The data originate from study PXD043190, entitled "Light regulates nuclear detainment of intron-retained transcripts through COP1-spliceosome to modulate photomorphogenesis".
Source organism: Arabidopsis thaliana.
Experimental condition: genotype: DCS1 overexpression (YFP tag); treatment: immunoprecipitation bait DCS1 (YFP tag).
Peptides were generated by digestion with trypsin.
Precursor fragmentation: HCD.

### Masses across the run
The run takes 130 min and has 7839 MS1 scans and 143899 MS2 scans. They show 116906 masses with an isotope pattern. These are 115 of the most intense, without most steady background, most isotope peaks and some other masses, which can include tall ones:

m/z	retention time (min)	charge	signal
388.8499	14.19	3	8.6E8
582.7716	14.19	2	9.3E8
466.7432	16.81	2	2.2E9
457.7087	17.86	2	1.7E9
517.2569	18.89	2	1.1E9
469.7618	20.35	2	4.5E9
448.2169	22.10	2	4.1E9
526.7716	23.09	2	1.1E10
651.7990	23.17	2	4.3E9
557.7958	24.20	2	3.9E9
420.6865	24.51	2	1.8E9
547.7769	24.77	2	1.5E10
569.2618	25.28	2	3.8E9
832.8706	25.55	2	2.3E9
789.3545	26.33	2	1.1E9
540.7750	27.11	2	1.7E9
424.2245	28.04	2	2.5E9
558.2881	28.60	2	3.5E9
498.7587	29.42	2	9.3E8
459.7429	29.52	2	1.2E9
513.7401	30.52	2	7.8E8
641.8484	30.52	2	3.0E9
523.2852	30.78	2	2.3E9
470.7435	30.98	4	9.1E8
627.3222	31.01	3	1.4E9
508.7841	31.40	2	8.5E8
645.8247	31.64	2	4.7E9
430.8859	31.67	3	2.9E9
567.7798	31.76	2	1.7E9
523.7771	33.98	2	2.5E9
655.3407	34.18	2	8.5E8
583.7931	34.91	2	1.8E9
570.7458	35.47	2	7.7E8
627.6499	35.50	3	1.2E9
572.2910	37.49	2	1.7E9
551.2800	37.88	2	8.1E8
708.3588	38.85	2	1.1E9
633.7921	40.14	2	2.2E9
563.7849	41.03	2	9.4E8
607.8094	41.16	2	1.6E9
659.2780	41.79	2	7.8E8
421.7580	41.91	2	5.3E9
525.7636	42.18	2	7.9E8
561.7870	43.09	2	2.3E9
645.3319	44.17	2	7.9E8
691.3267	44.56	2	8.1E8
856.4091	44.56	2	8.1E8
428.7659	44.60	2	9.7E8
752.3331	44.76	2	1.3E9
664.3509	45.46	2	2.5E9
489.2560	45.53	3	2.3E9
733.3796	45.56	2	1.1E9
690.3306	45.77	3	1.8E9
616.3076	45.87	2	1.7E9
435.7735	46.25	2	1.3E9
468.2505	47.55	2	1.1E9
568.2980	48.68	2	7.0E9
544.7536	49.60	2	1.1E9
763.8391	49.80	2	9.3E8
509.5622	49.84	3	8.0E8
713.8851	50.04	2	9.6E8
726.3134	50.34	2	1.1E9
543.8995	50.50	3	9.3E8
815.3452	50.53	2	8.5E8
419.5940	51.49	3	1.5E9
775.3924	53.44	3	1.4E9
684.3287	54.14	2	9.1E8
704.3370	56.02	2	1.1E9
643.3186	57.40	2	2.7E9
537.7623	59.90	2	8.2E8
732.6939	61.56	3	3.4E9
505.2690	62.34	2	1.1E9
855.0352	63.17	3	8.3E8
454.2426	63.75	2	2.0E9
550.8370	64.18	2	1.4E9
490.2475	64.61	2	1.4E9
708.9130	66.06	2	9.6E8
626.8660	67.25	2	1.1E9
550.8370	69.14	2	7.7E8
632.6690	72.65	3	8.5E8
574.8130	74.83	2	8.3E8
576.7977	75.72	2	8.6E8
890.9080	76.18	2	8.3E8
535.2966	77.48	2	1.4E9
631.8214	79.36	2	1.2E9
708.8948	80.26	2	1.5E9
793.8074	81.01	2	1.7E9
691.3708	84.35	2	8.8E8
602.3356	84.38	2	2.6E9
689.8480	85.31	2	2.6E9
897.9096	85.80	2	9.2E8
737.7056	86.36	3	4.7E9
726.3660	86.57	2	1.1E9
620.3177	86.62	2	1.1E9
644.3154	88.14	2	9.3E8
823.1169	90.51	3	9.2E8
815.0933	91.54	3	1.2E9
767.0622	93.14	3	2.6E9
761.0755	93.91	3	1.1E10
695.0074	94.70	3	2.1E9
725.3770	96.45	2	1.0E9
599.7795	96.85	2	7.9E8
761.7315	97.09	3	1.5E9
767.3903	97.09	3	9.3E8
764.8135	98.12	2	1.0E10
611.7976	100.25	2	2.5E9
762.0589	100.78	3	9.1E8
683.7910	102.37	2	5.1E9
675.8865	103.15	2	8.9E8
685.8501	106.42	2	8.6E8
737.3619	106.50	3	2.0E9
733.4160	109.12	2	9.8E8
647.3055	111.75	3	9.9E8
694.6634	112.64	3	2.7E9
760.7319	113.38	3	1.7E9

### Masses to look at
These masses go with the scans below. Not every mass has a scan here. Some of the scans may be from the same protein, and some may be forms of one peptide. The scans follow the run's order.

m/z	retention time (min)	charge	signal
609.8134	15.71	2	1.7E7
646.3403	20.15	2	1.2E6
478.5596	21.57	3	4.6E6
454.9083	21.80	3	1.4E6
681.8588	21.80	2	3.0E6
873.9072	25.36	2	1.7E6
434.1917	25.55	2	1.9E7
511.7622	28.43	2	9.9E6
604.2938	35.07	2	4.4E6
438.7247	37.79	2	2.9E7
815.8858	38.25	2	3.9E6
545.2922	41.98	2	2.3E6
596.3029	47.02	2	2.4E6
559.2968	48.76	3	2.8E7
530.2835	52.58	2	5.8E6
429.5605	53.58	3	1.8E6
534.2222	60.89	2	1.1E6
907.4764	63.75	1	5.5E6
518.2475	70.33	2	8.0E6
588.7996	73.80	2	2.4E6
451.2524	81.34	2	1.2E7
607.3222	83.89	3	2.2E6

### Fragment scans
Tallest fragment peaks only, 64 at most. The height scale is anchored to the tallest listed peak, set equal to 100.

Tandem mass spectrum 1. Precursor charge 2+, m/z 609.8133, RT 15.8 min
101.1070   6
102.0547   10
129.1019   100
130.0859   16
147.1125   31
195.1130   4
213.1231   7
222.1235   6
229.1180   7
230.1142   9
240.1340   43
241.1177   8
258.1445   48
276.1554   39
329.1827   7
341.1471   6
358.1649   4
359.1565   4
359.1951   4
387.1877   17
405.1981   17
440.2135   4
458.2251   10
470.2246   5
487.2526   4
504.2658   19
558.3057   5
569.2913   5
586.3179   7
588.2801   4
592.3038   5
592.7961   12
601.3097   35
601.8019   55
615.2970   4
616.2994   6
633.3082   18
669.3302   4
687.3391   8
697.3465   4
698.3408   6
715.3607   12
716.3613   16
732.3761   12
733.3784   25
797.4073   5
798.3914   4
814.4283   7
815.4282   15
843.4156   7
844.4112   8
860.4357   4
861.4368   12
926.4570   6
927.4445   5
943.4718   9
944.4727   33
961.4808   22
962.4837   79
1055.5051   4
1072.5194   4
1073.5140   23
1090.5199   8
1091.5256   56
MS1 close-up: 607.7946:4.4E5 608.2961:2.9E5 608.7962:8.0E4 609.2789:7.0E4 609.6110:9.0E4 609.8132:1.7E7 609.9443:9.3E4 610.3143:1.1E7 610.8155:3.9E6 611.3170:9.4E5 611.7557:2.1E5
Candidate sequences:
- KETQVEVEEK | very strong
Source protein: AT4g32260/F10M6_100 (PDE334, Q42139)
Explained peaks: 101.1070: a1, 102.0547: E immonium, 129.1019: y1-H2O, 130.0859: y1-NH3, 147.1125: y1, 229.1180: VE internal, 230.1142: TQ internal, 240.1340: b2-H2O, 241.1177: b2-NH3, 258.1445: b2, 276.1554: y2, 329.1827: TQV internal, 341.1471: ETQ-H2O internal, 359.1565: ETQ internal, 359.1951: b3, 387.1877: y3-H2O, 405.1981: y3, 458.2251: ETQV internal, 470.2246: b4-NH3, 487.2526: b4, 504.2658: y4, 569.2913: b5-NH3, 586.3179: b5, 615.2970: y5-H2O, 633.3082: y5, 697.3465: b6-H2O, 698.3408: b6-NH3, 715.3607: b6, 732.3761: y6, 797.4073: b7-NH3, 814.4283: b7, 843.4156: y7-NH3, 860.4357: y7, 943.4718: b8, 961.4808: y8, 1072.5194: b9, 1090.5199: y9

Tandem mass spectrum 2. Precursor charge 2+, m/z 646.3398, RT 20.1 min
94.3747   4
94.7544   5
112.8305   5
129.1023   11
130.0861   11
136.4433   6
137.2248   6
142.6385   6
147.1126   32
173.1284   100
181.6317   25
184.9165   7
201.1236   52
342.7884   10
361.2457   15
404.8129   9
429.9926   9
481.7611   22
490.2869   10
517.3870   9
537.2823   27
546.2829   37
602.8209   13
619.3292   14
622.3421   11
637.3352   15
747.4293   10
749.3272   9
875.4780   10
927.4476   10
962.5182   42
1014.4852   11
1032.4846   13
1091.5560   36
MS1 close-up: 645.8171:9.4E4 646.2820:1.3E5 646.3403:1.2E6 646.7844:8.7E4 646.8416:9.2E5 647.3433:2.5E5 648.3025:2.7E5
Candidate sequences:
- SLESQKEETIK | very strong
Source protein: AT4g32260/F10M6_100 (PDE334, Q42139)
Explained peaks: 129.1023: y1-H2O, 130.0861: y1-NH3, 147.1126: y1, 173.1284: a2, 201.1236: b2, 361.2457: y3, 481.7611: y8^2, 490.2869: y4, 537.2823: y9-H2O^2, 546.2829: y9^2, 602.8209: y10^2, 619.3292: y5, 637.3352: precursor-H2O^2, 747.4293: y6, 875.4780: y7, 962.5182: y8, 1032.4846: b9, 1091.5560: y9

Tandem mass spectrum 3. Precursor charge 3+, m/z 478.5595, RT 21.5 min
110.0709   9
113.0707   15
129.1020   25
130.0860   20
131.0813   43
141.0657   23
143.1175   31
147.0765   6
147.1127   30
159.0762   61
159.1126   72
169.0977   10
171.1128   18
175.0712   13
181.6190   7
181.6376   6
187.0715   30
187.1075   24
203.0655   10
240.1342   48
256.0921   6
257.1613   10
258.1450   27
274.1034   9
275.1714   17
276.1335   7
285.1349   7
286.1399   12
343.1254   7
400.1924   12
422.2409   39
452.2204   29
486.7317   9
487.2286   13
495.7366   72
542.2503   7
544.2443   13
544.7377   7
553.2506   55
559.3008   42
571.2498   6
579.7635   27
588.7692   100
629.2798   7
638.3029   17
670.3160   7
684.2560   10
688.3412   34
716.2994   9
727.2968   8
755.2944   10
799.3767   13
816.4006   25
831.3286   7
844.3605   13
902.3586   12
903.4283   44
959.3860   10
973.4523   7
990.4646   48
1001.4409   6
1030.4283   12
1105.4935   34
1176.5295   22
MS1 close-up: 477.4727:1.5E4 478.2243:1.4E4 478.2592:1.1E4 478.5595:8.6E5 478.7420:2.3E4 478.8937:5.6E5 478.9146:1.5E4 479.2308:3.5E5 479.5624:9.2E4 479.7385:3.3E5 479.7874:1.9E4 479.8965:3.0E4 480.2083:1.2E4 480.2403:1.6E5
Candidate sequences:
- ASVADSSQEHFQK | very strong
Source protein: TOG domain-containing protein (AN1_LOCUS22780, A0A654G2K9)
Explained peaks: 110.0709: H immonium, 129.1020: y1-H2O, 130.0860: y1-NH3, 131.0813: a2, 141.0657: b2-H2O, 143.1175: VA-CO internal, 147.0765: SS-CO internal, 147.1127: y1, 159.0762: b2, 159.1126: SV-CO internal, 169.0977: SV-H2O internal, 171.1128: VA internal, 175.0712: SS internal, 187.0715: AD internal, 187.1075: SV internal, 203.0655: DS internal, 240.1342: b3-H2O, 256.0921: ADS-H2O internal, 257.1613: y2-H2O, 258.1450: b3, 274.1034: ADS internal, 275.1714: y2, 276.1335: FQ internal, 285.1349: HF internal, 286.1399: VAD internal, 400.1924: y6-NH3^2, 422.2409: y3, 452.2204: y7^2, 486.7317: y8-H2O^2, 495.7366: y8^2, 544.2443: y9-H2O^2, 544.7377: y9-NH3^2, 553.2506: y9^2, 559.3008: y4, 571.2498: b11-H2O^2, 579.7635: y10-H2O^2, 588.7692: y10^2, 638.3029: y11^2, 688.3412: y5, 799.3767: y6-NH3, 816.4006: y6, 903.4283: y7, 990.4646: y8, 1105.4935: y9, 1176.5295: y10

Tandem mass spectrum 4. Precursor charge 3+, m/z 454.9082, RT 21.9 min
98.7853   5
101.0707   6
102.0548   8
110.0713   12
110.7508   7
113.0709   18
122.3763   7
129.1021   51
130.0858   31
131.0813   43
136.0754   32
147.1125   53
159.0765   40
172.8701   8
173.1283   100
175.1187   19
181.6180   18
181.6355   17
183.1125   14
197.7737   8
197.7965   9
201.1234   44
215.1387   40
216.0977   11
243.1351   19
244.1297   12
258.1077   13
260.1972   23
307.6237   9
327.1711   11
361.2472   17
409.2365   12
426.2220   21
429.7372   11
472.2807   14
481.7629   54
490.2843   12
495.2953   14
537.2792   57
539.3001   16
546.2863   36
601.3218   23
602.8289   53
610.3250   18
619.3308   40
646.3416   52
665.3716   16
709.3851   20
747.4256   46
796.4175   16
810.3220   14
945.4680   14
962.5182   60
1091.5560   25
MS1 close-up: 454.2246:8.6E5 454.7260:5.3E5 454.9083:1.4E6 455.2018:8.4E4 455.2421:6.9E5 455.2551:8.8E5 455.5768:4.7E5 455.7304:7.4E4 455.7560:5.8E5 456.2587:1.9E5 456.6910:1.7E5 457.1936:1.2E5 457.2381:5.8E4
Relative to scan 2, this peptide measures about 71.04 Da heavier. Recurring here: scan 2's y4, y5, y6, y8, y8^2, y9, y9^2 and y10^2.
Candidate sequences:
- ASLESQKEETIK | very strong
Source protein: AT4g32260/F10M6_100 (PDE334, Q42139)
Explained peaks: 101.0707: Q immonium, 102.0548: E immonium, 129.1021: y1-H2O, 130.0858: y1-NH3, 131.0813: a2, 147.1125: y1, 159.0765: b2, 173.1283: SL-CO internal, 183.1125: SL-H2O internal, 201.1234: SL internal, 215.1387: TI internal, 216.0977: SQ internal, 243.1351: LE internal, 260.1972: y2, 361.2472: y3, 429.7372: y7-NH3^2, 472.2807: y4-H2O, 481.7629: y8^2, 490.2843: y4, 537.2792: y9-H2O^2, 546.2863: y9^2, 601.3218: y5-H2O, 602.8289: y10^2, 619.3308: y5, 646.3416: y11^2, 747.4256: y6, 962.5182: y8, 1091.5560: y9

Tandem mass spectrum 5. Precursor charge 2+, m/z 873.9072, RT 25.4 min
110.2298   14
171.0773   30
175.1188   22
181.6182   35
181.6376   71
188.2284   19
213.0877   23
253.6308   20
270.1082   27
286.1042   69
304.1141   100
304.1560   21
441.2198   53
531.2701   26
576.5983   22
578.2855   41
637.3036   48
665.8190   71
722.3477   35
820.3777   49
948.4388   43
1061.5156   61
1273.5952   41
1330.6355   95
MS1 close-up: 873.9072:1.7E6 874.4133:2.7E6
Candidate sequences:
- STDLGPDLQNQHHER | very strong
Source protein: TOG domain-containing protein (AN1_LOCUS22780, A0A654G2K9)
Explained peaks: 171.0773: b2-H2O, 175.1188: y1, 213.0877: PD internal, 270.1082: GPD internal, 286.1042: b3-H2O, 304.1141: b3, 304.1560: y2, 441.2198: y3, 531.2701: y8^2, 578.2855: y4, 637.3036: y10^2, 665.8190: y11^2, 722.3477: b13^2, 820.3777: y6, 948.4388: y7, 1061.5156: y8, 1273.5952: y10, 1330.6355: y11

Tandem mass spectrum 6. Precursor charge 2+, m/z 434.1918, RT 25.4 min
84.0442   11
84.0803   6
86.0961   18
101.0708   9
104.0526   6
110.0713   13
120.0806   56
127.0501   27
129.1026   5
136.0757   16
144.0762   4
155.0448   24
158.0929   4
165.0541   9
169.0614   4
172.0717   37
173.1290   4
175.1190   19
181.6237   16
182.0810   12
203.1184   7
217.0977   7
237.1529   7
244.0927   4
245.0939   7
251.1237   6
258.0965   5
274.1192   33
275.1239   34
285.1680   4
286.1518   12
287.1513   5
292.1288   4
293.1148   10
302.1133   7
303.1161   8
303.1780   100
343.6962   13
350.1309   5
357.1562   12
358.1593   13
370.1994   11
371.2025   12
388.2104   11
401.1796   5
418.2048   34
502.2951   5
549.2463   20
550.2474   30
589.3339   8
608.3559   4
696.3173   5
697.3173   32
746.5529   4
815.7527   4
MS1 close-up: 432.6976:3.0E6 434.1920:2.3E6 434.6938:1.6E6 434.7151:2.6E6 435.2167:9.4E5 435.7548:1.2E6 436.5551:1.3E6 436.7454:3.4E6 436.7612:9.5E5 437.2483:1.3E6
Candidate sequences:
- GNFMDQR | very strong
Source protein: AT4g32260/F10M6_100 (PDE334, Q42139)
Explained peaks: 84.0442: Q-NH3 immonium, 101.0708: Q immonium, 104.0526: M immonium, 120.0806: F immonium, 144.0762: a2, 155.0448: b2-NH3, 158.0929: y1-NH3, 172.0717: b2, 175.1190: y1, 244.0927: DQ internal, 275.1239: y4^2, 285.1680: y2-H2O, 286.1518: y2-NH3, 302.1133: b3-NH3, 303.1780: y2, 401.1796: y3-NH3, 418.2048: y3, 549.2463: y4, 696.3173: y5

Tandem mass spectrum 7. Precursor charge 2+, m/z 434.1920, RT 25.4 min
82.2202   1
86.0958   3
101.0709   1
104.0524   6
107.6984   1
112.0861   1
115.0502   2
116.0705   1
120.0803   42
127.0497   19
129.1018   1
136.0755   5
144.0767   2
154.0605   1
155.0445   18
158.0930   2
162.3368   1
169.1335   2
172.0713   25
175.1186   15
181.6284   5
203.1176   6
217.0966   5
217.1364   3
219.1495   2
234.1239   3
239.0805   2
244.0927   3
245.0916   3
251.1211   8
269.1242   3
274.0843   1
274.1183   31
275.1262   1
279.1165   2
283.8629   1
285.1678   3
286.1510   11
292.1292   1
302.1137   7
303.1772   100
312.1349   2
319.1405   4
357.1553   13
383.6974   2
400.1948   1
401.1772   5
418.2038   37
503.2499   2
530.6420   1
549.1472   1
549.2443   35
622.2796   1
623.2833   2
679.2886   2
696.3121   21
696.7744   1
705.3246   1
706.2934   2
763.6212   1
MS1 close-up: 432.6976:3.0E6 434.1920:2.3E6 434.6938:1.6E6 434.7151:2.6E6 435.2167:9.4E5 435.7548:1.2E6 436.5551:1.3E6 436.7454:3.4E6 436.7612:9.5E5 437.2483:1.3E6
Same precursor as scan 6 and at about the same time. Shared peaks include scan 6's b2, y1, y2, y3, y4, y4^2 and y5.
Candidate sequences:
- GNFMDQR | very strong
Source protein: AT4g32260/F10M6_100 (PDE334, Q42139)
Explained peaks: 101.0709: Q immonium, 104.0524: M immonium, 112.0861: R-NH3 immonium, 120.0803: F immonium, 144.0767: a2, 154.0605: b2-H2O, 155.0445: b2-NH3, 158.0930: y1-NH3, 172.0713: b2, 175.1186: y1, 244.0927: DQ internal, 251.1211: FM-CO internal, 275.1262: y4^2, 279.1165: FM internal, 285.1678: y2-H2O, 286.1510: y2-NH3, 302.1137: b3-NH3, 303.1772: y2, 319.1405: b3, 400.1948: y3-H2O, 401.1772: y3-NH3, 418.2038: y3, 549.2443: y4, 679.2886: y5-NH3, 696.3121: y5

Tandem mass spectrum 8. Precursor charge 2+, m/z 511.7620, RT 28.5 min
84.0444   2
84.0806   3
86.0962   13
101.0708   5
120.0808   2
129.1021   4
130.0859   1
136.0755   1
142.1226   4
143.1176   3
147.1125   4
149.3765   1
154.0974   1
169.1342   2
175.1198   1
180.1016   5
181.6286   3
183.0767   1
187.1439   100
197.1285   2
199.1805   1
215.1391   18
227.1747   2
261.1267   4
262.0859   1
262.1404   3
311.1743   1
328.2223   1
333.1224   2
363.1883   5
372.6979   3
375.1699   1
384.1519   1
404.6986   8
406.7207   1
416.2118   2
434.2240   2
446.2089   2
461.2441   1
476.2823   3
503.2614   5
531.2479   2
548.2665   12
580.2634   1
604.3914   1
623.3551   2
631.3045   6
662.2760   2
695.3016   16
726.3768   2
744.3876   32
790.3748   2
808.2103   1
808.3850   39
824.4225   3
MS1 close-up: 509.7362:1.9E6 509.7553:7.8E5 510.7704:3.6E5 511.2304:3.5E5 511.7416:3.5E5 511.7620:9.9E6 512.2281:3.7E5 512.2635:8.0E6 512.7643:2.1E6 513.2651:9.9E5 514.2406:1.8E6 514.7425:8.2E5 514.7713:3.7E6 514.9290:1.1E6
Candidate sequences:
- TILM[+15.9949]NATDK | very strong
Source protein: TOG domain-containing protein (AN1_LOCUS22780, A0A654G2K9)
Explained peaks: 84.0806: K-NH3 immonium, 86.0962: L/I immonium, 129.1021: y1-H2O, 130.0859: y1-NH3, 147.1125: y1, 187.1439: a2, 197.1285: b2-H2O, 199.1805: IL-CO internal, 215.1391: b2, 227.1747: IL internal, 261.1267: LM[+15.9949] internal, 262.0859: M[+15.9949]N internal, 262.1404: y2, 328.2223: b3, 333.1224: M[+15.9949]NA internal, 363.1883: y3, 372.6979: y7-CH4SO^2, 375.1699: LM[+15.9949]N internal, 404.6986: y7^2, 416.2118: y4-H2O, 434.2240: y4, 446.2089: LM[+15.9949]NA internal, 548.2665: y5, 631.3045: y6-CH4SO, 695.3016: y6, 744.3876: y7-CH4SO, 790.3748: y7-H2O, 808.3850: y7

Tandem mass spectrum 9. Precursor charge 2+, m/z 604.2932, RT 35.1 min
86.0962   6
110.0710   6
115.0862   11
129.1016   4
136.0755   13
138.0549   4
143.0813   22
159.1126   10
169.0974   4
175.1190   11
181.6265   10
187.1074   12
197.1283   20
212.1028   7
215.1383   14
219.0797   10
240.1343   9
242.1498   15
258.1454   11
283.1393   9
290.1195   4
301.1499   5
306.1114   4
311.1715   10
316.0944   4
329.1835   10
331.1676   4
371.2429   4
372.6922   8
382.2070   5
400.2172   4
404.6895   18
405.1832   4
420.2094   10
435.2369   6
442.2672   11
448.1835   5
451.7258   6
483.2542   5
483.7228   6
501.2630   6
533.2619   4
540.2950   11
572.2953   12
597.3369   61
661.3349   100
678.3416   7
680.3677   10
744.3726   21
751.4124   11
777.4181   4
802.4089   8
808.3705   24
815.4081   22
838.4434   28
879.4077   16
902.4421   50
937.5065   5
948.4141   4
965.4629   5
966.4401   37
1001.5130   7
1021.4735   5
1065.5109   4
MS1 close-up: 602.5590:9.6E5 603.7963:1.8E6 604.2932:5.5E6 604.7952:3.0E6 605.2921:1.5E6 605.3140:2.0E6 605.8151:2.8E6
Candidate sequences:
- AAVSAM[+15.9949]PELM[+15.9949]R | very strong
Source protein: TOG domain-containing protein (AN1_LOCUS22780, A0A654G2K9)
Explained peaks: 86.0962: L/I immonium, 115.0862: a2, 143.0813: b2, 175.1190: y1, 240.1343: AVS-H2O internal, 242.1498: b3, 258.1454: AVS internal, 306.1114: SAM[+15.9949] internal, 311.1715: b4-H2O, 329.1835: b4, 331.1676: y5^2, 371.2429: y3-CH4SO, 372.6922: y6-CH4SO^2, 382.2070: b5-H2O, 400.2172: b5, 404.6895: y6^2, 405.1832: VSAM[+15.9949] internal, 435.2369: y3, 451.7258: y8-CH4SO^2, 483.2542: b6-CH4SO, 483.7228: y8^2, 533.2619: y9^2, 572.2953: precursor-CH4SO^2, 597.3369: y5-CH4SO, 661.3349: y5, 744.3726: y6-CH4SO, 808.3705: y6, 815.4081: y7-CH4SO, 879.4077: y7, 902.4421: y8-CH4SO, 966.4401: y8, 1001.5130: y9-CH4SO, 1065.5109: y9

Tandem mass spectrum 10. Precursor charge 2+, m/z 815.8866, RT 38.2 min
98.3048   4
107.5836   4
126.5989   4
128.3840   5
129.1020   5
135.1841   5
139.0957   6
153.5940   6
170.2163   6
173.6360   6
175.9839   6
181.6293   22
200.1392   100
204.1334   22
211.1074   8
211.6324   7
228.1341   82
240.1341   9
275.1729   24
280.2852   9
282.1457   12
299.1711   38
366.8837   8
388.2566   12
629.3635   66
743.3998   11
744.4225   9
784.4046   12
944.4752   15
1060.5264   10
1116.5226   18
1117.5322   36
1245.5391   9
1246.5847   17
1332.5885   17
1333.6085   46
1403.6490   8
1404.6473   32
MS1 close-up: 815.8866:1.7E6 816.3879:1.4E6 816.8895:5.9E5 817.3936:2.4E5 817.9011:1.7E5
Candidate sequences:
- NLASEGDSNNPGSLAGK | very strong
Source protein: Ras-related protein RABA4b (RABA4B, Q9SMQ6)
Explained peaks: 129.1020: y1-H2O, 200.1392: a2, 204.1334: y2, 211.1074: b2-NH3, 228.1341: b2, 275.1729: y3, 282.1457: b3-NH3, 299.1711: b3, 388.2566: y4, 629.3635: y7, 743.3998: y8, 944.4752: y10, 1116.5226: y12, 1332.5885: y14, 1403.6490: y15

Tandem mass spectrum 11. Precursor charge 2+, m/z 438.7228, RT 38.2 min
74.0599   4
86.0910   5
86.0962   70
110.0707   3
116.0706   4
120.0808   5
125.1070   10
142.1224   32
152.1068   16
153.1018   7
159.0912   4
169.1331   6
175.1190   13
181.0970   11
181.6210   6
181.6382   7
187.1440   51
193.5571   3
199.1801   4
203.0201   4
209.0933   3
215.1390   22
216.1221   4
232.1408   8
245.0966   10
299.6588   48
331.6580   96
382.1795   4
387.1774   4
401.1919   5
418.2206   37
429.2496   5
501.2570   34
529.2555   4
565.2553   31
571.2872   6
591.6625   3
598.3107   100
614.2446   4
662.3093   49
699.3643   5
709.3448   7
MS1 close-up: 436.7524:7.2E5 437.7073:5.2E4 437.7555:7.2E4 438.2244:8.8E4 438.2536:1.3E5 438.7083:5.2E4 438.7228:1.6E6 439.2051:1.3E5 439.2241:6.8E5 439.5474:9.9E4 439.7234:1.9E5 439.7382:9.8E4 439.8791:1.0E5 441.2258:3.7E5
Candidate sequences:
- LTPM[+15.9949]WGR | very strong
Source protein: TOG domain-containing protein (AN1_LOCUS22780, A0A654G2K9)
Explained peaks: 74.0599: T immonium, 86.0962: L/I immonium, 159.0912: W immonium, 175.1190: y1, 187.1440: a2, 215.1390: b2, 232.1408: y2, 245.0966: PM[+15.9949] internal, 299.6588: y5-CH4SO^2, 331.6580: y5^2, 382.1795: y6^2, 401.1919: y3-NH3, 418.2206: y3, 501.2570: y4-CH4SO, 565.2553: y4, 598.3107: y5-CH4SO, 662.3093: y5

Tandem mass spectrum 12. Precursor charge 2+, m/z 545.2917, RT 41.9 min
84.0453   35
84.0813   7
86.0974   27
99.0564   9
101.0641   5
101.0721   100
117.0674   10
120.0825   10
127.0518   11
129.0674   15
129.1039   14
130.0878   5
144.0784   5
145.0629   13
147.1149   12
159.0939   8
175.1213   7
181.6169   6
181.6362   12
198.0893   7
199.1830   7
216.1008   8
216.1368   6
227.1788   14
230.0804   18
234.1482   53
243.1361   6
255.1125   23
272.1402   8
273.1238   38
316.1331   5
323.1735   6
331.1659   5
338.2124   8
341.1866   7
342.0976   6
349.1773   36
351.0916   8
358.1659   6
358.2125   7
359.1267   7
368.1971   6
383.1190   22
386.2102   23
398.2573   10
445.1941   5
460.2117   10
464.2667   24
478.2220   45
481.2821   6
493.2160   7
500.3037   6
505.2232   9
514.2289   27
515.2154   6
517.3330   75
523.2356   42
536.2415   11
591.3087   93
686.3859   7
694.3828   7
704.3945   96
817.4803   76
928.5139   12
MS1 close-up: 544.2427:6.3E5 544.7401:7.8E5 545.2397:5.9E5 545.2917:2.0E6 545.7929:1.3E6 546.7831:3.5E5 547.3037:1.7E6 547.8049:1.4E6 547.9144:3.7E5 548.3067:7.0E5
Candidate sequences:
- GSQLLLEDSK | very strong
Source protein: Cwf15 / Cwc15 cell cycle control family protein (EMB2769, Q9LK52)
Explained peaks: 84.0453: E-H2O immonium, 84.0813: K-NH3 immonium, 86.0974: L/I immonium, 101.0721: Q immonium, 117.0674: a2, 127.0518: b2-H2O, 129.1039: y1-H2O, 130.0878: y1-NH3, 145.0629: b2, 147.1149: y1, 198.0893: SQ-H2O internal, 199.1830: LL-CO internal, 216.1008: SQ internal, 216.1368: y2-H2O, 227.1788: LL internal, 234.1482: y2, 243.1361: LE internal, 255.1125: b3-H2O, 273.1238: b3, 331.1659: y3-H2O, 349.1773: y3, 358.1659: LED internal, 358.2125: a4, 368.1971: b4-H2O, 386.2102: b4, 460.2117: y4-H2O, 464.2667: y8-H2O^2, 478.2220: y4, 481.2821: b5-H2O, 591.3087: y5, 686.3859: y6-H2O, 704.3945: y6, 817.4803: y7, 928.5139: y8-NH3

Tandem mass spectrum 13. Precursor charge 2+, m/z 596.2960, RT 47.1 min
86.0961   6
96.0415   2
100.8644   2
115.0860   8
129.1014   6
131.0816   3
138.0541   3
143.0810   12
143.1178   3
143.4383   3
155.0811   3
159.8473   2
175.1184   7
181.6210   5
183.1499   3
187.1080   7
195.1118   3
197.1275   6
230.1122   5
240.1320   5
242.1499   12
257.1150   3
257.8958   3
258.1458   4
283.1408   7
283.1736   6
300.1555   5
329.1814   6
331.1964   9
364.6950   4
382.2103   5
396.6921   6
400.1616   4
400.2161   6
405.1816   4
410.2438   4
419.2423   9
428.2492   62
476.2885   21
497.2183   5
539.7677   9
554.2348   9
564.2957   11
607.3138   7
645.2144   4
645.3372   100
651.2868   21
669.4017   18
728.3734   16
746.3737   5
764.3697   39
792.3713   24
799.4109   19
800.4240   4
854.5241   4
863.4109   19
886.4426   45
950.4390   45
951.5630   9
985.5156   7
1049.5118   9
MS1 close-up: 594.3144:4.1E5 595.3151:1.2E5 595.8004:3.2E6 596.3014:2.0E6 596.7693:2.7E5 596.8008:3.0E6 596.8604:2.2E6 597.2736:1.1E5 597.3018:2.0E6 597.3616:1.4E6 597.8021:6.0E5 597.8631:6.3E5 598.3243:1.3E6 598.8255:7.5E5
Against scan 9, this peptide measures about 15.99 Da lighter. Recurring here: that scan's b2, b3, b4, b5 and y1. Moved by the same mass, divided by the ion's charge: scan 9's y3 to 419.2423, y5 to 645.3372, y6 to 792.3713, y6^2 to 396.6921, y7 to 863.4109.
Candidate sequences:
- AAVSAM[+15.9949]PELMR | very strong
Source protein: TOG domain-containing protein (AN1_LOCUS22780, A0A654G2K9)
Explained peaks: 86.0961: L/I immonium, 115.0860: a2, 143.0810: b2, 175.1184: y1, 187.1080: VS internal, 240.1320: AVS-H2O internal, 242.1499: b3, 258.1458: AVS internal, 329.1814: b4, 382.2103: b5-H2O, 396.6921: y6^2, 400.2161: b5, 405.1816: VSAM[+15.9949] internal, 419.2423: y3, 564.2957: precursor-CH4SO^2, 645.3372: y5, 728.3734: y6-CH4SO, 792.3713: y6, 799.4109: y7-CH4SO, 863.4109: y7, 886.4426: b9, 950.4390: y8, 985.5156: y9-CH4SO, 1049.5118: y9

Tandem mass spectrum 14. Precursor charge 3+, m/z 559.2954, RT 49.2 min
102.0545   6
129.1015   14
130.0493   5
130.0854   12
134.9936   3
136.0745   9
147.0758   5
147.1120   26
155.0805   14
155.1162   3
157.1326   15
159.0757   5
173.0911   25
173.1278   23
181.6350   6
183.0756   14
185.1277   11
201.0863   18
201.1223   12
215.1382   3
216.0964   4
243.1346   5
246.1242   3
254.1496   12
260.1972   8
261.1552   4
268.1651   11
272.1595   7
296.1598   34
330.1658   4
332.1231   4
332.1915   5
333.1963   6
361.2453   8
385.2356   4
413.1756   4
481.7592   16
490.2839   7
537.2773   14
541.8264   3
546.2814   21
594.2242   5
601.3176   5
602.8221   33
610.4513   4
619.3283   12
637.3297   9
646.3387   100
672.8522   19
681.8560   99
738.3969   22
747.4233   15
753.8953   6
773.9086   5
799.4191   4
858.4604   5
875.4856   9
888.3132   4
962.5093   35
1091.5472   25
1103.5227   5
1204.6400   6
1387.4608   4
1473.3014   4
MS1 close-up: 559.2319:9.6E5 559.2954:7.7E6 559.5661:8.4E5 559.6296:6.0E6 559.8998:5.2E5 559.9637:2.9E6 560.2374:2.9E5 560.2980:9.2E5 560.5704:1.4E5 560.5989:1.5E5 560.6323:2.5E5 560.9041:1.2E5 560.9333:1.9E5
Relative to scan 4, the neutral mass is about 313.16 Da heavier. The peaks in common include scan 4's y5, y6, y8, y8^2, y9, y9^2, y10^2 and y11^2.
Candidate sequences:
- EALASLESQKEETIK | very strong
Source protein: AT4g32260/F10M6_100 (PDE334, Q42139)
Explained peaks: 102.0545: a1, 129.1015: y1-H2O, 130.0854: y1-NH3, 147.1120: y1, 157.1326: AL-CO internal, 159.0757: AS internal, 173.0911: a2, 173.1278: SL-CO internal, 183.0756: b2-H2O, 185.1277: AL internal, 201.0863: b2, 201.1223: SL internal, 215.1382: TI internal, 216.0964: SQ internal, 243.1346: LE internal, 254.1496: LAS-H2O internal, 260.1972: y2, 272.1595: LAS internal, 296.1598: b3-H2O, 330.1658: SLE internal, 361.2453: y3, 481.7592: y8^2, 490.2839: y4, 537.2773: y9-H2O^2, 546.2814: y9^2, 601.3176: y5-H2O, 602.8221: y10^2, 619.3283: y5, 637.3297: y11-H2O^2, 646.3387: y11^2, 672.8522: y12-H2O^2, 681.8560: y12^2, 738.3969: y13^2, 747.4233: y6, 773.9086: y14^2, 858.4604: y7-NH3, 875.4856: y7, 962.5093: y8, 1091.5472: y9, 1204.6400: y10

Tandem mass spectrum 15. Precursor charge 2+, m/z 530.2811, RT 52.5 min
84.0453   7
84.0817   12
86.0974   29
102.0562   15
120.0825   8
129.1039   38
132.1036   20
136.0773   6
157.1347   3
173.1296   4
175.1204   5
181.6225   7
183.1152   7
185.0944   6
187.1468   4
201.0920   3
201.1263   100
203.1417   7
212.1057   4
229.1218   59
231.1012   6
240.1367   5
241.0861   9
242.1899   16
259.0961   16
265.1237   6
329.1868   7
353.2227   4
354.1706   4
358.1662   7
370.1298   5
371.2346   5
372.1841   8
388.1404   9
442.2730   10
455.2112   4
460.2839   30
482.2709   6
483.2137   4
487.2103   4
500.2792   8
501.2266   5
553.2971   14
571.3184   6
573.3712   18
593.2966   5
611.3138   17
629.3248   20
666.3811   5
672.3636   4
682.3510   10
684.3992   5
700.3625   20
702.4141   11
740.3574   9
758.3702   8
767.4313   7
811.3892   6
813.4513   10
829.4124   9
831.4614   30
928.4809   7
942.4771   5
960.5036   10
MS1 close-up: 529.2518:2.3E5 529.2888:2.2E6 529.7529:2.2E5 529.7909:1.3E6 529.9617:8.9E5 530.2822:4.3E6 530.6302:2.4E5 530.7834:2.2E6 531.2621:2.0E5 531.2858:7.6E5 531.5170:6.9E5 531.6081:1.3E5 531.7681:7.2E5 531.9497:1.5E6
Candidate sequences:
- VEEELKEAL | very strong
Source protein: AT4g32260/F10M6_100 (PDE334, Q42139)
Explained peaks: 84.0453: E-H2O immonium, 84.0817: K-NH3 immonium, 86.0974: L/I immonium, 102.0562: E immonium, 132.1036: y1, 201.0920: EA internal, 201.1263: a2, 203.1417: y2, 229.1218: b2, 231.1012: EE-CO internal, 241.0861: EE-H2O internal, 242.1899: LK internal, 259.0961: EE internal, 329.1868: KEA internal, 353.2227: ELK-H2O internal, 354.1706: EEL-H2O internal, 358.1662: b3, 370.1298: EEE-H2O internal, 371.2346: ELK internal, 372.1841: EEL internal, 388.1404: EEE internal, 442.2730: y4-H2O, 460.2839: y4, 487.2103: b4, 500.2792: EELK internal, 501.2266: EEEL internal, 573.3712: y5, 684.3992: y6-H2O, 702.4141: y6, 813.4513: y7-H2O, 831.4614: y7, 928.4809: b8, 960.5036: y8

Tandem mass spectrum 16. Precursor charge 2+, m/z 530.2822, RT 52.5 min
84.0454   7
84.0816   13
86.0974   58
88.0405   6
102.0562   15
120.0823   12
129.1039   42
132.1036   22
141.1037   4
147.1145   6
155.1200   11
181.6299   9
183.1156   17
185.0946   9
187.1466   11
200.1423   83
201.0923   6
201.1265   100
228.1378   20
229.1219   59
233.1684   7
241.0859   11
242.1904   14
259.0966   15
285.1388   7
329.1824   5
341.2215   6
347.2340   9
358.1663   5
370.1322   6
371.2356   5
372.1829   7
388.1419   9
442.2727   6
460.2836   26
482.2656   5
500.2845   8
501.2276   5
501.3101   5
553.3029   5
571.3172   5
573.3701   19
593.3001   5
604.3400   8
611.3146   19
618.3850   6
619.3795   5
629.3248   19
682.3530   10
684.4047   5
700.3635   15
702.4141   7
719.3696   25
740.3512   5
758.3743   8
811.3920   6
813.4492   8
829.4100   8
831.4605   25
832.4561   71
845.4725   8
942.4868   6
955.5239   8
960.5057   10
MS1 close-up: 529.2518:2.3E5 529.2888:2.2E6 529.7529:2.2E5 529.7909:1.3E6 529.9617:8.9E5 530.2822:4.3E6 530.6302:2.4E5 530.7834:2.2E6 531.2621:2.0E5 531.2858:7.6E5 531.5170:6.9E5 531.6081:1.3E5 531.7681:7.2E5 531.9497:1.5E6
The same precursor as scan 15 and at about the same time. Shared peaks include that scan's b2, b3, y1, y4, y5, y6, y7 and y8.
Candidate sequences:
- VEEELKEAL | very strong
Source protein: AT4g32260/F10M6_100 (PDE334, Q42139)
Explained peaks: 84.0454: E-H2O immonium, 84.0816: K-NH3 immonium, 86.0974: L/I immonium, 102.0562: E immonium, 132.1036: y1, 201.1265: a2, 229.1219: b2, 358.1663: b3, 370.1322: EEE-H2O internal, 371.2356: ELK internal, 372.1829: EEL internal, 388.1419: EEE internal, 442.2727: y4-H2O, 460.2836: y4, 501.2276: EEEL internal, 573.3701: y5, 684.4047: y6-H2O, 702.4141: y6, 813.4492: y7-H2O, 831.4605: y7, 942.4868: y8-H2O, 960.5057: y8

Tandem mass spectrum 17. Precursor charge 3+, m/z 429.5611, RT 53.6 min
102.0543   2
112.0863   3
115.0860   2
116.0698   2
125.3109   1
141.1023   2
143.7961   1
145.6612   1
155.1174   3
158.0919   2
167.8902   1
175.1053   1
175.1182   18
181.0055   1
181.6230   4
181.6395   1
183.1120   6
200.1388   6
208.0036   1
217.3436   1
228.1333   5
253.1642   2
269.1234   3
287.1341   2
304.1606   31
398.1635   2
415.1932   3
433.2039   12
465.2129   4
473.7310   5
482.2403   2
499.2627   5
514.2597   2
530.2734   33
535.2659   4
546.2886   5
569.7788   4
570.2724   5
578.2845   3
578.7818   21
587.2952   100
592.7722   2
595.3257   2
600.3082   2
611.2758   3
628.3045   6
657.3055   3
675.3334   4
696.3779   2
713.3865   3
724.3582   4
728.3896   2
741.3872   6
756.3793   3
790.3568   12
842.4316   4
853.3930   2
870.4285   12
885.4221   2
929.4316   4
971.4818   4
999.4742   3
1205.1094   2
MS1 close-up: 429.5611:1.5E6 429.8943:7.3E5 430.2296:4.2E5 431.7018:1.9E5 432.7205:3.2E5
Candidate sequences:
- INLRDELEER | very strong
Source protein: Cwf15 / Cwc15 cell cycle control family protein (EMB2769, Q9LK52)
Explained peaks: 102.0543: E immonium, 112.0863: R-NH3 immonium, 158.0919: y1-NH3, 175.1182: y1, 200.1388: a2, 228.1333: b2, 287.1341: y2-NH3, 304.1606: y2, 415.1932: y3-H2O, 433.2039: y3, 465.2129: y7-NH3^2, 473.7310: y7^2, 499.2627: NLRD internal, 514.2597: LRDE internal, 530.2734: y8^2, 546.2886: y4, 578.2845: y9-H2O^2, 578.7818: y9-NH3^2, 587.2952: y9^2, 595.3257: b5-NH3, 675.3334: y5, 724.3582: b6-NH3, 741.3872: b6, 790.3568: y6, 929.4316: y7-NH3

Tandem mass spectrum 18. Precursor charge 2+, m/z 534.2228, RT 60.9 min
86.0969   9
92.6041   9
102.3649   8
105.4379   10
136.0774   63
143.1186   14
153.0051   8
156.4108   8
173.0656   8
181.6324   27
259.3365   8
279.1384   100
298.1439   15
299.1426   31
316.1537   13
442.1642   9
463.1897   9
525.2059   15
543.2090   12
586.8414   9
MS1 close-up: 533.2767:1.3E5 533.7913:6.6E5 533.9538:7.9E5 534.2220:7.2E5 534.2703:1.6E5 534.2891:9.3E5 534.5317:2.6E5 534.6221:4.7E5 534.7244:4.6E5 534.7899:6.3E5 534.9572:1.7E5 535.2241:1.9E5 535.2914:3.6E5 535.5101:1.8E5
Candidate sequences:
- YYDTVM[+15.9949]PY | weak
Source protein: TOG domain-containing protein (AN1_LOCUS22780, A0A654G2K9), if the peptide is right
Explained peaks: 136.0774: Y immonium, 279.1384: y2, 299.1426: a2, 442.1642: b3, 525.2059: b4-H2O, 543.2090: b4

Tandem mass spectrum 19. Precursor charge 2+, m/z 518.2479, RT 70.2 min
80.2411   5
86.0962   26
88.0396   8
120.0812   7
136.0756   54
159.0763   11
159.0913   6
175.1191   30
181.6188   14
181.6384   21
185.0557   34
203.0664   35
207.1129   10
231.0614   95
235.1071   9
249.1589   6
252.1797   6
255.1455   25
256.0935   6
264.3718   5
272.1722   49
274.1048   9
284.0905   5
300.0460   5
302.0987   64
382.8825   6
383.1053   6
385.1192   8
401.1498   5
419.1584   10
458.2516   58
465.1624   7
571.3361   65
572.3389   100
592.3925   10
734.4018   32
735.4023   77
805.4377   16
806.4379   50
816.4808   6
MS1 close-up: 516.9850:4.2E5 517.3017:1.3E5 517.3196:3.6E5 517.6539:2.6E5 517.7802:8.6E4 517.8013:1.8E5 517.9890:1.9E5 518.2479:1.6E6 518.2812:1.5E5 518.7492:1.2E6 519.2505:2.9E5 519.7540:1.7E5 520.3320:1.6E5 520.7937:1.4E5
Candidate sequences:
- DDAYLWPR | very strong
Source protein: TOG domain-containing protein (AN1_LOCUS22780, A0A654G2K9)
Explained peaks: 86.0962: L/I immonium, 88.0396: a1, 136.0756: Y immonium, 159.0913: W immonium, 175.1191: y1, 203.0664: a2, 207.1129: AY-CO internal, 231.0614: b2, 235.1071: AY internal, 255.1455: y2-NH3, 272.1722: y2, 274.1048: a3, 284.0905: b3-H2O, 302.0987: b3, 458.2516: y3, 465.1624: b4, 571.3361: y4, 734.4018: y5, 805.4377: y6

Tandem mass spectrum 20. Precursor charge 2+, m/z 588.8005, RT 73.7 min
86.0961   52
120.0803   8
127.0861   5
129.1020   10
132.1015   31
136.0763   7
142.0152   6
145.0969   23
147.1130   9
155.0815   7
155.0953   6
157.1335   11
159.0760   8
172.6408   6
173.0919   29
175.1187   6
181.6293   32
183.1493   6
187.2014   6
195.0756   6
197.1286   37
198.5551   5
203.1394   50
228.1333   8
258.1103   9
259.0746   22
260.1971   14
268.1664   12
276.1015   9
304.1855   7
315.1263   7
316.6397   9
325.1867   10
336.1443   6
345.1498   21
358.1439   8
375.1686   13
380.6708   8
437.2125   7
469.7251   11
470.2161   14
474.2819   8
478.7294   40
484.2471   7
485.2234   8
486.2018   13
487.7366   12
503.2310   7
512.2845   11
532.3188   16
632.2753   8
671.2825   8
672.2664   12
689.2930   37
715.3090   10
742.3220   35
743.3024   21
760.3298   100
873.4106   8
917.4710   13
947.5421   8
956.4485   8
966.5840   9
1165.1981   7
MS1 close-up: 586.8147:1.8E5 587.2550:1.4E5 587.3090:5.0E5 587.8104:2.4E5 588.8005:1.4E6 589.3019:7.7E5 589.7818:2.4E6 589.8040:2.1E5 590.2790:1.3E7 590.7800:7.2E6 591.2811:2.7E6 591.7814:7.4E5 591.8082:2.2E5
Candidate sequences:
- QM[+15.9949]VQEGALTAL | very strong
Source protein: TOG domain-containing protein (AN1_LOCUS22780, A0A654G2K9)
Explained peaks: 86.0961: L/I immonium, 132.1015: y1, 145.0969: TA-CO internal, 155.0815: TA-H2O internal, 173.0919: TA internal, 203.1394: y2, 228.1333: VQ internal, 258.1103: QE internal, 259.0746: b2-NH3, 276.1015: b2, 304.1855: y3, 358.1439: b3-NH3, 375.1686: b3, 485.2234: b4-H2O, 486.2018: b4-NH3, 503.2310: b4, 632.2753: b5, 671.2825: b6-H2O, 672.2664: b6-NH3, 689.2930: b6, 742.3220: b7-H2O, 743.3024: b7-NH3, 760.3298: b7, 873.4106: b8, 956.4485: b9-H2O

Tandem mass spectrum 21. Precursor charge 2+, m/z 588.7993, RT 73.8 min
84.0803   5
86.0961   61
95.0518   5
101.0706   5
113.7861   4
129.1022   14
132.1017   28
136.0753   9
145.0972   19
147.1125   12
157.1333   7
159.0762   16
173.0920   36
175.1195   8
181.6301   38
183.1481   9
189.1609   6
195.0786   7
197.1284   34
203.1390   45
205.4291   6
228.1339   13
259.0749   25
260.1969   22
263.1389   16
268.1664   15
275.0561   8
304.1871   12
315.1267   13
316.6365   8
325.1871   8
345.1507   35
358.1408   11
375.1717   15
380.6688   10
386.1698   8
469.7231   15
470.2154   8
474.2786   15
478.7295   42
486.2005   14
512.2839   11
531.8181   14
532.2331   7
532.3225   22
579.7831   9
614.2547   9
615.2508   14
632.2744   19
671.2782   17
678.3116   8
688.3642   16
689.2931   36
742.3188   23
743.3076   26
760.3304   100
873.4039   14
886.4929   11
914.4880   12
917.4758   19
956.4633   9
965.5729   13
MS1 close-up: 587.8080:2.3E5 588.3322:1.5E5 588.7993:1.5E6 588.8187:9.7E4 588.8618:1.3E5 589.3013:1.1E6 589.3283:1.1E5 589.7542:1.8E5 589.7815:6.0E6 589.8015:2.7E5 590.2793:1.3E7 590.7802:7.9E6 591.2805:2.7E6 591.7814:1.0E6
Same precursor as scan 20 and at about the same time. Recurring here: that scan's b3, b5, b6, b7, b8, y1, y2 and y3.
Candidate sequences:
- QM[+15.9949]VQEGALTAL | very strong
Source protein: TOG domain-containing protein (AN1_LOCUS22780, A0A654G2K9)
Explained peaks: 86.0961: L/I immonium, 101.0706: a1, 132.1017: y1, 145.0972: TA-CO internal, 173.0920: TA internal, 203.1390: y2, 228.1339: VQ internal, 259.0749: b2-NH3, 304.1871: y3, 358.1408: b3-NH3, 375.1717: b3, 386.1698: QEGA internal, 486.2005: b4-NH3, 614.2547: b5-H2O, 615.2508: b5-NH3, 632.2744: b5, 671.2782: b6-H2O, 689.2931: b6, 742.3188: b7-H2O, 743.3076: b7-NH3, 760.3304: b7, 873.4039: b8, 956.4633: b9-H2O

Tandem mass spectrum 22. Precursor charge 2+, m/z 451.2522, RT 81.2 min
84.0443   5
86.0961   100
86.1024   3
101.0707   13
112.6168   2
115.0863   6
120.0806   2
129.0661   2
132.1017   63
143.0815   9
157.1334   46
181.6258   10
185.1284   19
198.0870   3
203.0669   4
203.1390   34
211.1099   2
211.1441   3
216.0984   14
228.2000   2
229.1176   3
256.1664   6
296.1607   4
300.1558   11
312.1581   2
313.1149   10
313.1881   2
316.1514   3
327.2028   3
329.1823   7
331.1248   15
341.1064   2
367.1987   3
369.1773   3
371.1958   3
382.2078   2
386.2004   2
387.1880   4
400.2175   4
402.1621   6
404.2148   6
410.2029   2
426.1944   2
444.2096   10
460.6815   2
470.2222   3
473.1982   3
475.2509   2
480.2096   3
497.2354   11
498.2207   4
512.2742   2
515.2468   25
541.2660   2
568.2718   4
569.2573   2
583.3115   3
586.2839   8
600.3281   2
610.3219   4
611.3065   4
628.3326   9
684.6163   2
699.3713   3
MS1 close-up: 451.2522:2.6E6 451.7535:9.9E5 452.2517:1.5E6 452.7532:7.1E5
Candidate sequences:
- ALDSQIAAL | very strong
Source protein: AT4g32260/F10M6_100 (PDE334, Q42139)
Explained peaks: 84.0443: Q-NH3 immonium, 86.0961: L/I immonium, 101.0707: Q immonium, 115.0863: AA-CO internal, 132.1017: y1, 143.0815: AA internal, 157.1334: a2, 185.1284: b2, 198.0870: SQ-H2O internal, 203.0669: DS internal, 203.1390: y2, 216.0984: SQ internal, 229.1176: LD internal, 256.1664: y3-H2O, 300.1558: b3, 313.1149: DSQ-H2O internal, 313.1881: QIA internal, 316.1514: LDS internal, 329.1823: SQI internal, 331.1248: DSQ internal, 369.1773: b4-H2O, 387.1880: b4, 400.2175: SQIA internal, 444.2096: LDSQ internal, 497.2354: b5-H2O, 498.2207: b5-NH3, 515.2468: b5, 610.3219: b6-H2O, 611.3065: b6-NH3, 628.3326: b6, 699.3713: b7

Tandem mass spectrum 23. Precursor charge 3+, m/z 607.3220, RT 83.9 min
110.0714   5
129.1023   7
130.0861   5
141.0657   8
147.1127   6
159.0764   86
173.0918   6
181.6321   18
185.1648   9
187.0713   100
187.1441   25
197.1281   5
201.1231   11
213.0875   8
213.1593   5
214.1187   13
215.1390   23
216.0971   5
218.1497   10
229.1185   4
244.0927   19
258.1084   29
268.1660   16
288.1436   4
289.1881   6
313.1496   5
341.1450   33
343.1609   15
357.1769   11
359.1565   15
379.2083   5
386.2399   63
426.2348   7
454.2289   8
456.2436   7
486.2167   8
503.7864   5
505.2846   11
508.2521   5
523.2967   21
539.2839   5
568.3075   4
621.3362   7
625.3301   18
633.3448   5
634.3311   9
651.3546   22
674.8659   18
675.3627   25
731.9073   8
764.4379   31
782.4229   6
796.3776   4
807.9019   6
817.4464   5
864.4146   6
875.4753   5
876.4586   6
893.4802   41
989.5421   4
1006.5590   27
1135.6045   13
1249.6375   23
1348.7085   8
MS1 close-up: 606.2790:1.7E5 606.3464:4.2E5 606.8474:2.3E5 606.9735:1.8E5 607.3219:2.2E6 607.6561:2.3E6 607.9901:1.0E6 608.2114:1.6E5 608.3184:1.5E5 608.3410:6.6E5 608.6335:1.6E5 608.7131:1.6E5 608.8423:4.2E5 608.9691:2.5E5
Candidate sequences:
- DAATIVNELEIQHPAAK | very strong
Source protein: T-complex protein 1 subunit theta (CCT8, Q94K05)
Explained peaks: 110.0714: H immonium, 129.1023: y1-H2O, 130.0861: y1-NH3, 147.1127: y1, 159.0764: a2, 173.0918: AT internal, 185.1648: IV-CO internal, 187.0713: b2, 187.1441: TI-CO internal, 197.1281: TI-H2O internal, 201.1231: y2-NH3, 213.1593: IV internal, 214.1187: VN internal, 215.1390: TI internal, 216.0971: NE-CO internal, 218.1497: y2, 244.0927: NE internal, 258.1084: b3, 289.1881: y3, 341.1450: b4-H2O, 343.1609: VNE internal, 357.1769: NEL internal, 359.1565: b4, 379.2083: IQH internal, 386.2399: y4, 454.2289: b5-H2O, 456.2436: IVNE internal, 486.2167: NELE internal, 503.7864: y9^2, 508.2521: EIQH internal, 523.2967: y5, 568.3075: y10^2, 625.3301: y11^2, 634.3311: y6-NH3, 651.3546: y6, 674.8659: y12^2, 675.3627: y12^2 M+1, 764.4379: y7, 796.3776: b8-H2O, 817.4464: y15^2, 875.4753: y8-H2O, 876.4586: y8-NH3, 893.4802: y8, 989.5421: y9-NH3, 1006.5590: y9, 1135.6045: y10, 1249.6375: y11, 1348.7085: y12

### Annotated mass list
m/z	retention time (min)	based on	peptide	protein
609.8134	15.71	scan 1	KETQVEVEEK	PDE334
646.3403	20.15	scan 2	SLESQKEETIK	PDE334
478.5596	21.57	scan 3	ASVADSSQEHFQK	TOG domain-containing protein (A0A654G2K9)
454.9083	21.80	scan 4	ASLESQKEETIK	PDE334
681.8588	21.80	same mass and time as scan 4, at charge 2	ASLESQKEETIK	PDE334
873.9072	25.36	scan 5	STDLGPDLQNQHHER	TOG domain-containing protein (A0A654G2K9)
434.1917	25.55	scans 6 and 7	GNFMDQR	PDE334
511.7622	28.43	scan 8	TILM[+15.9949]NATDK	TOG domain-containing protein (A0A654G2K9)
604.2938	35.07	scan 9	AAVSAM[+15.9949]PELM[+15.9949]R	TOG domain-containing protein (A0A654G2K9)
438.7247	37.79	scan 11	LTPM[+15.9949]WGR	TOG domain-containing protein (A0A654G2K9)
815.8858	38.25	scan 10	NLASEGDSNNPGSLAGK	RABA4B
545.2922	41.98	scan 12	GSQLLLEDSK	Cwf15 / Cwc15 cell cycle control family protein (Q9LK52)
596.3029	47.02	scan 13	AAVSAM[+15.9949]PELMR	TOG domain-containing protein (A0A654G2K9)
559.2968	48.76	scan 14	EALASLESQKEETIK	PDE334
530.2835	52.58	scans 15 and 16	VEEELKEAL	PDE334
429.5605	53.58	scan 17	INLRDELEER	Cwf15 / Cwc15 cell cycle control family protein (Q9LK52)
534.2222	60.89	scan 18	YYDTVM[+15.9949]PY (only a guess)	TOG domain-containing protein (A0A654G2K9), if the peptide is right
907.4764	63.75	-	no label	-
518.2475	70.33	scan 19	DDAYLWPR	TOG domain-containing protein (A0A654G2K9)
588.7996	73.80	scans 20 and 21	QM[+15.9949]VQEGALTAL	TOG domain-containing protein (A0A654G2K9)
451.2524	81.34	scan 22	ALDSQIAAL	PDE334
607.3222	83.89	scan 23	DAATIVNELEIQHPAAK	CCT8

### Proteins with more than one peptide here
- Scans 1, 2, 4, 6, 7, 14, 15, 16 and 22: 7 peptides of AT4g32260/F10M6_100 (PDE334, Q42139). These scans cover residues 111-117, 162-171 and 179-208 of its 219 residues.
- Scans 3, 5, 8, 9, 11, 13, 19, 20 and 21: 7 peptides of TOG domain-containing protein (AN1_LOCUS22780, A0A654G2K9). These scans cover residues 88-95, 447-461, 518-541, 552-560, 733-743 and 887-893 of its 1116 residues. Scan 18 may belong here too.
- Scans 12 and 17: 2 peptides of Cwf15 / Cwc15 cell cycle control family protein (EMB2769, Q9LK52). These scans cover residues 57-66 and 87-96 of its 230 residues.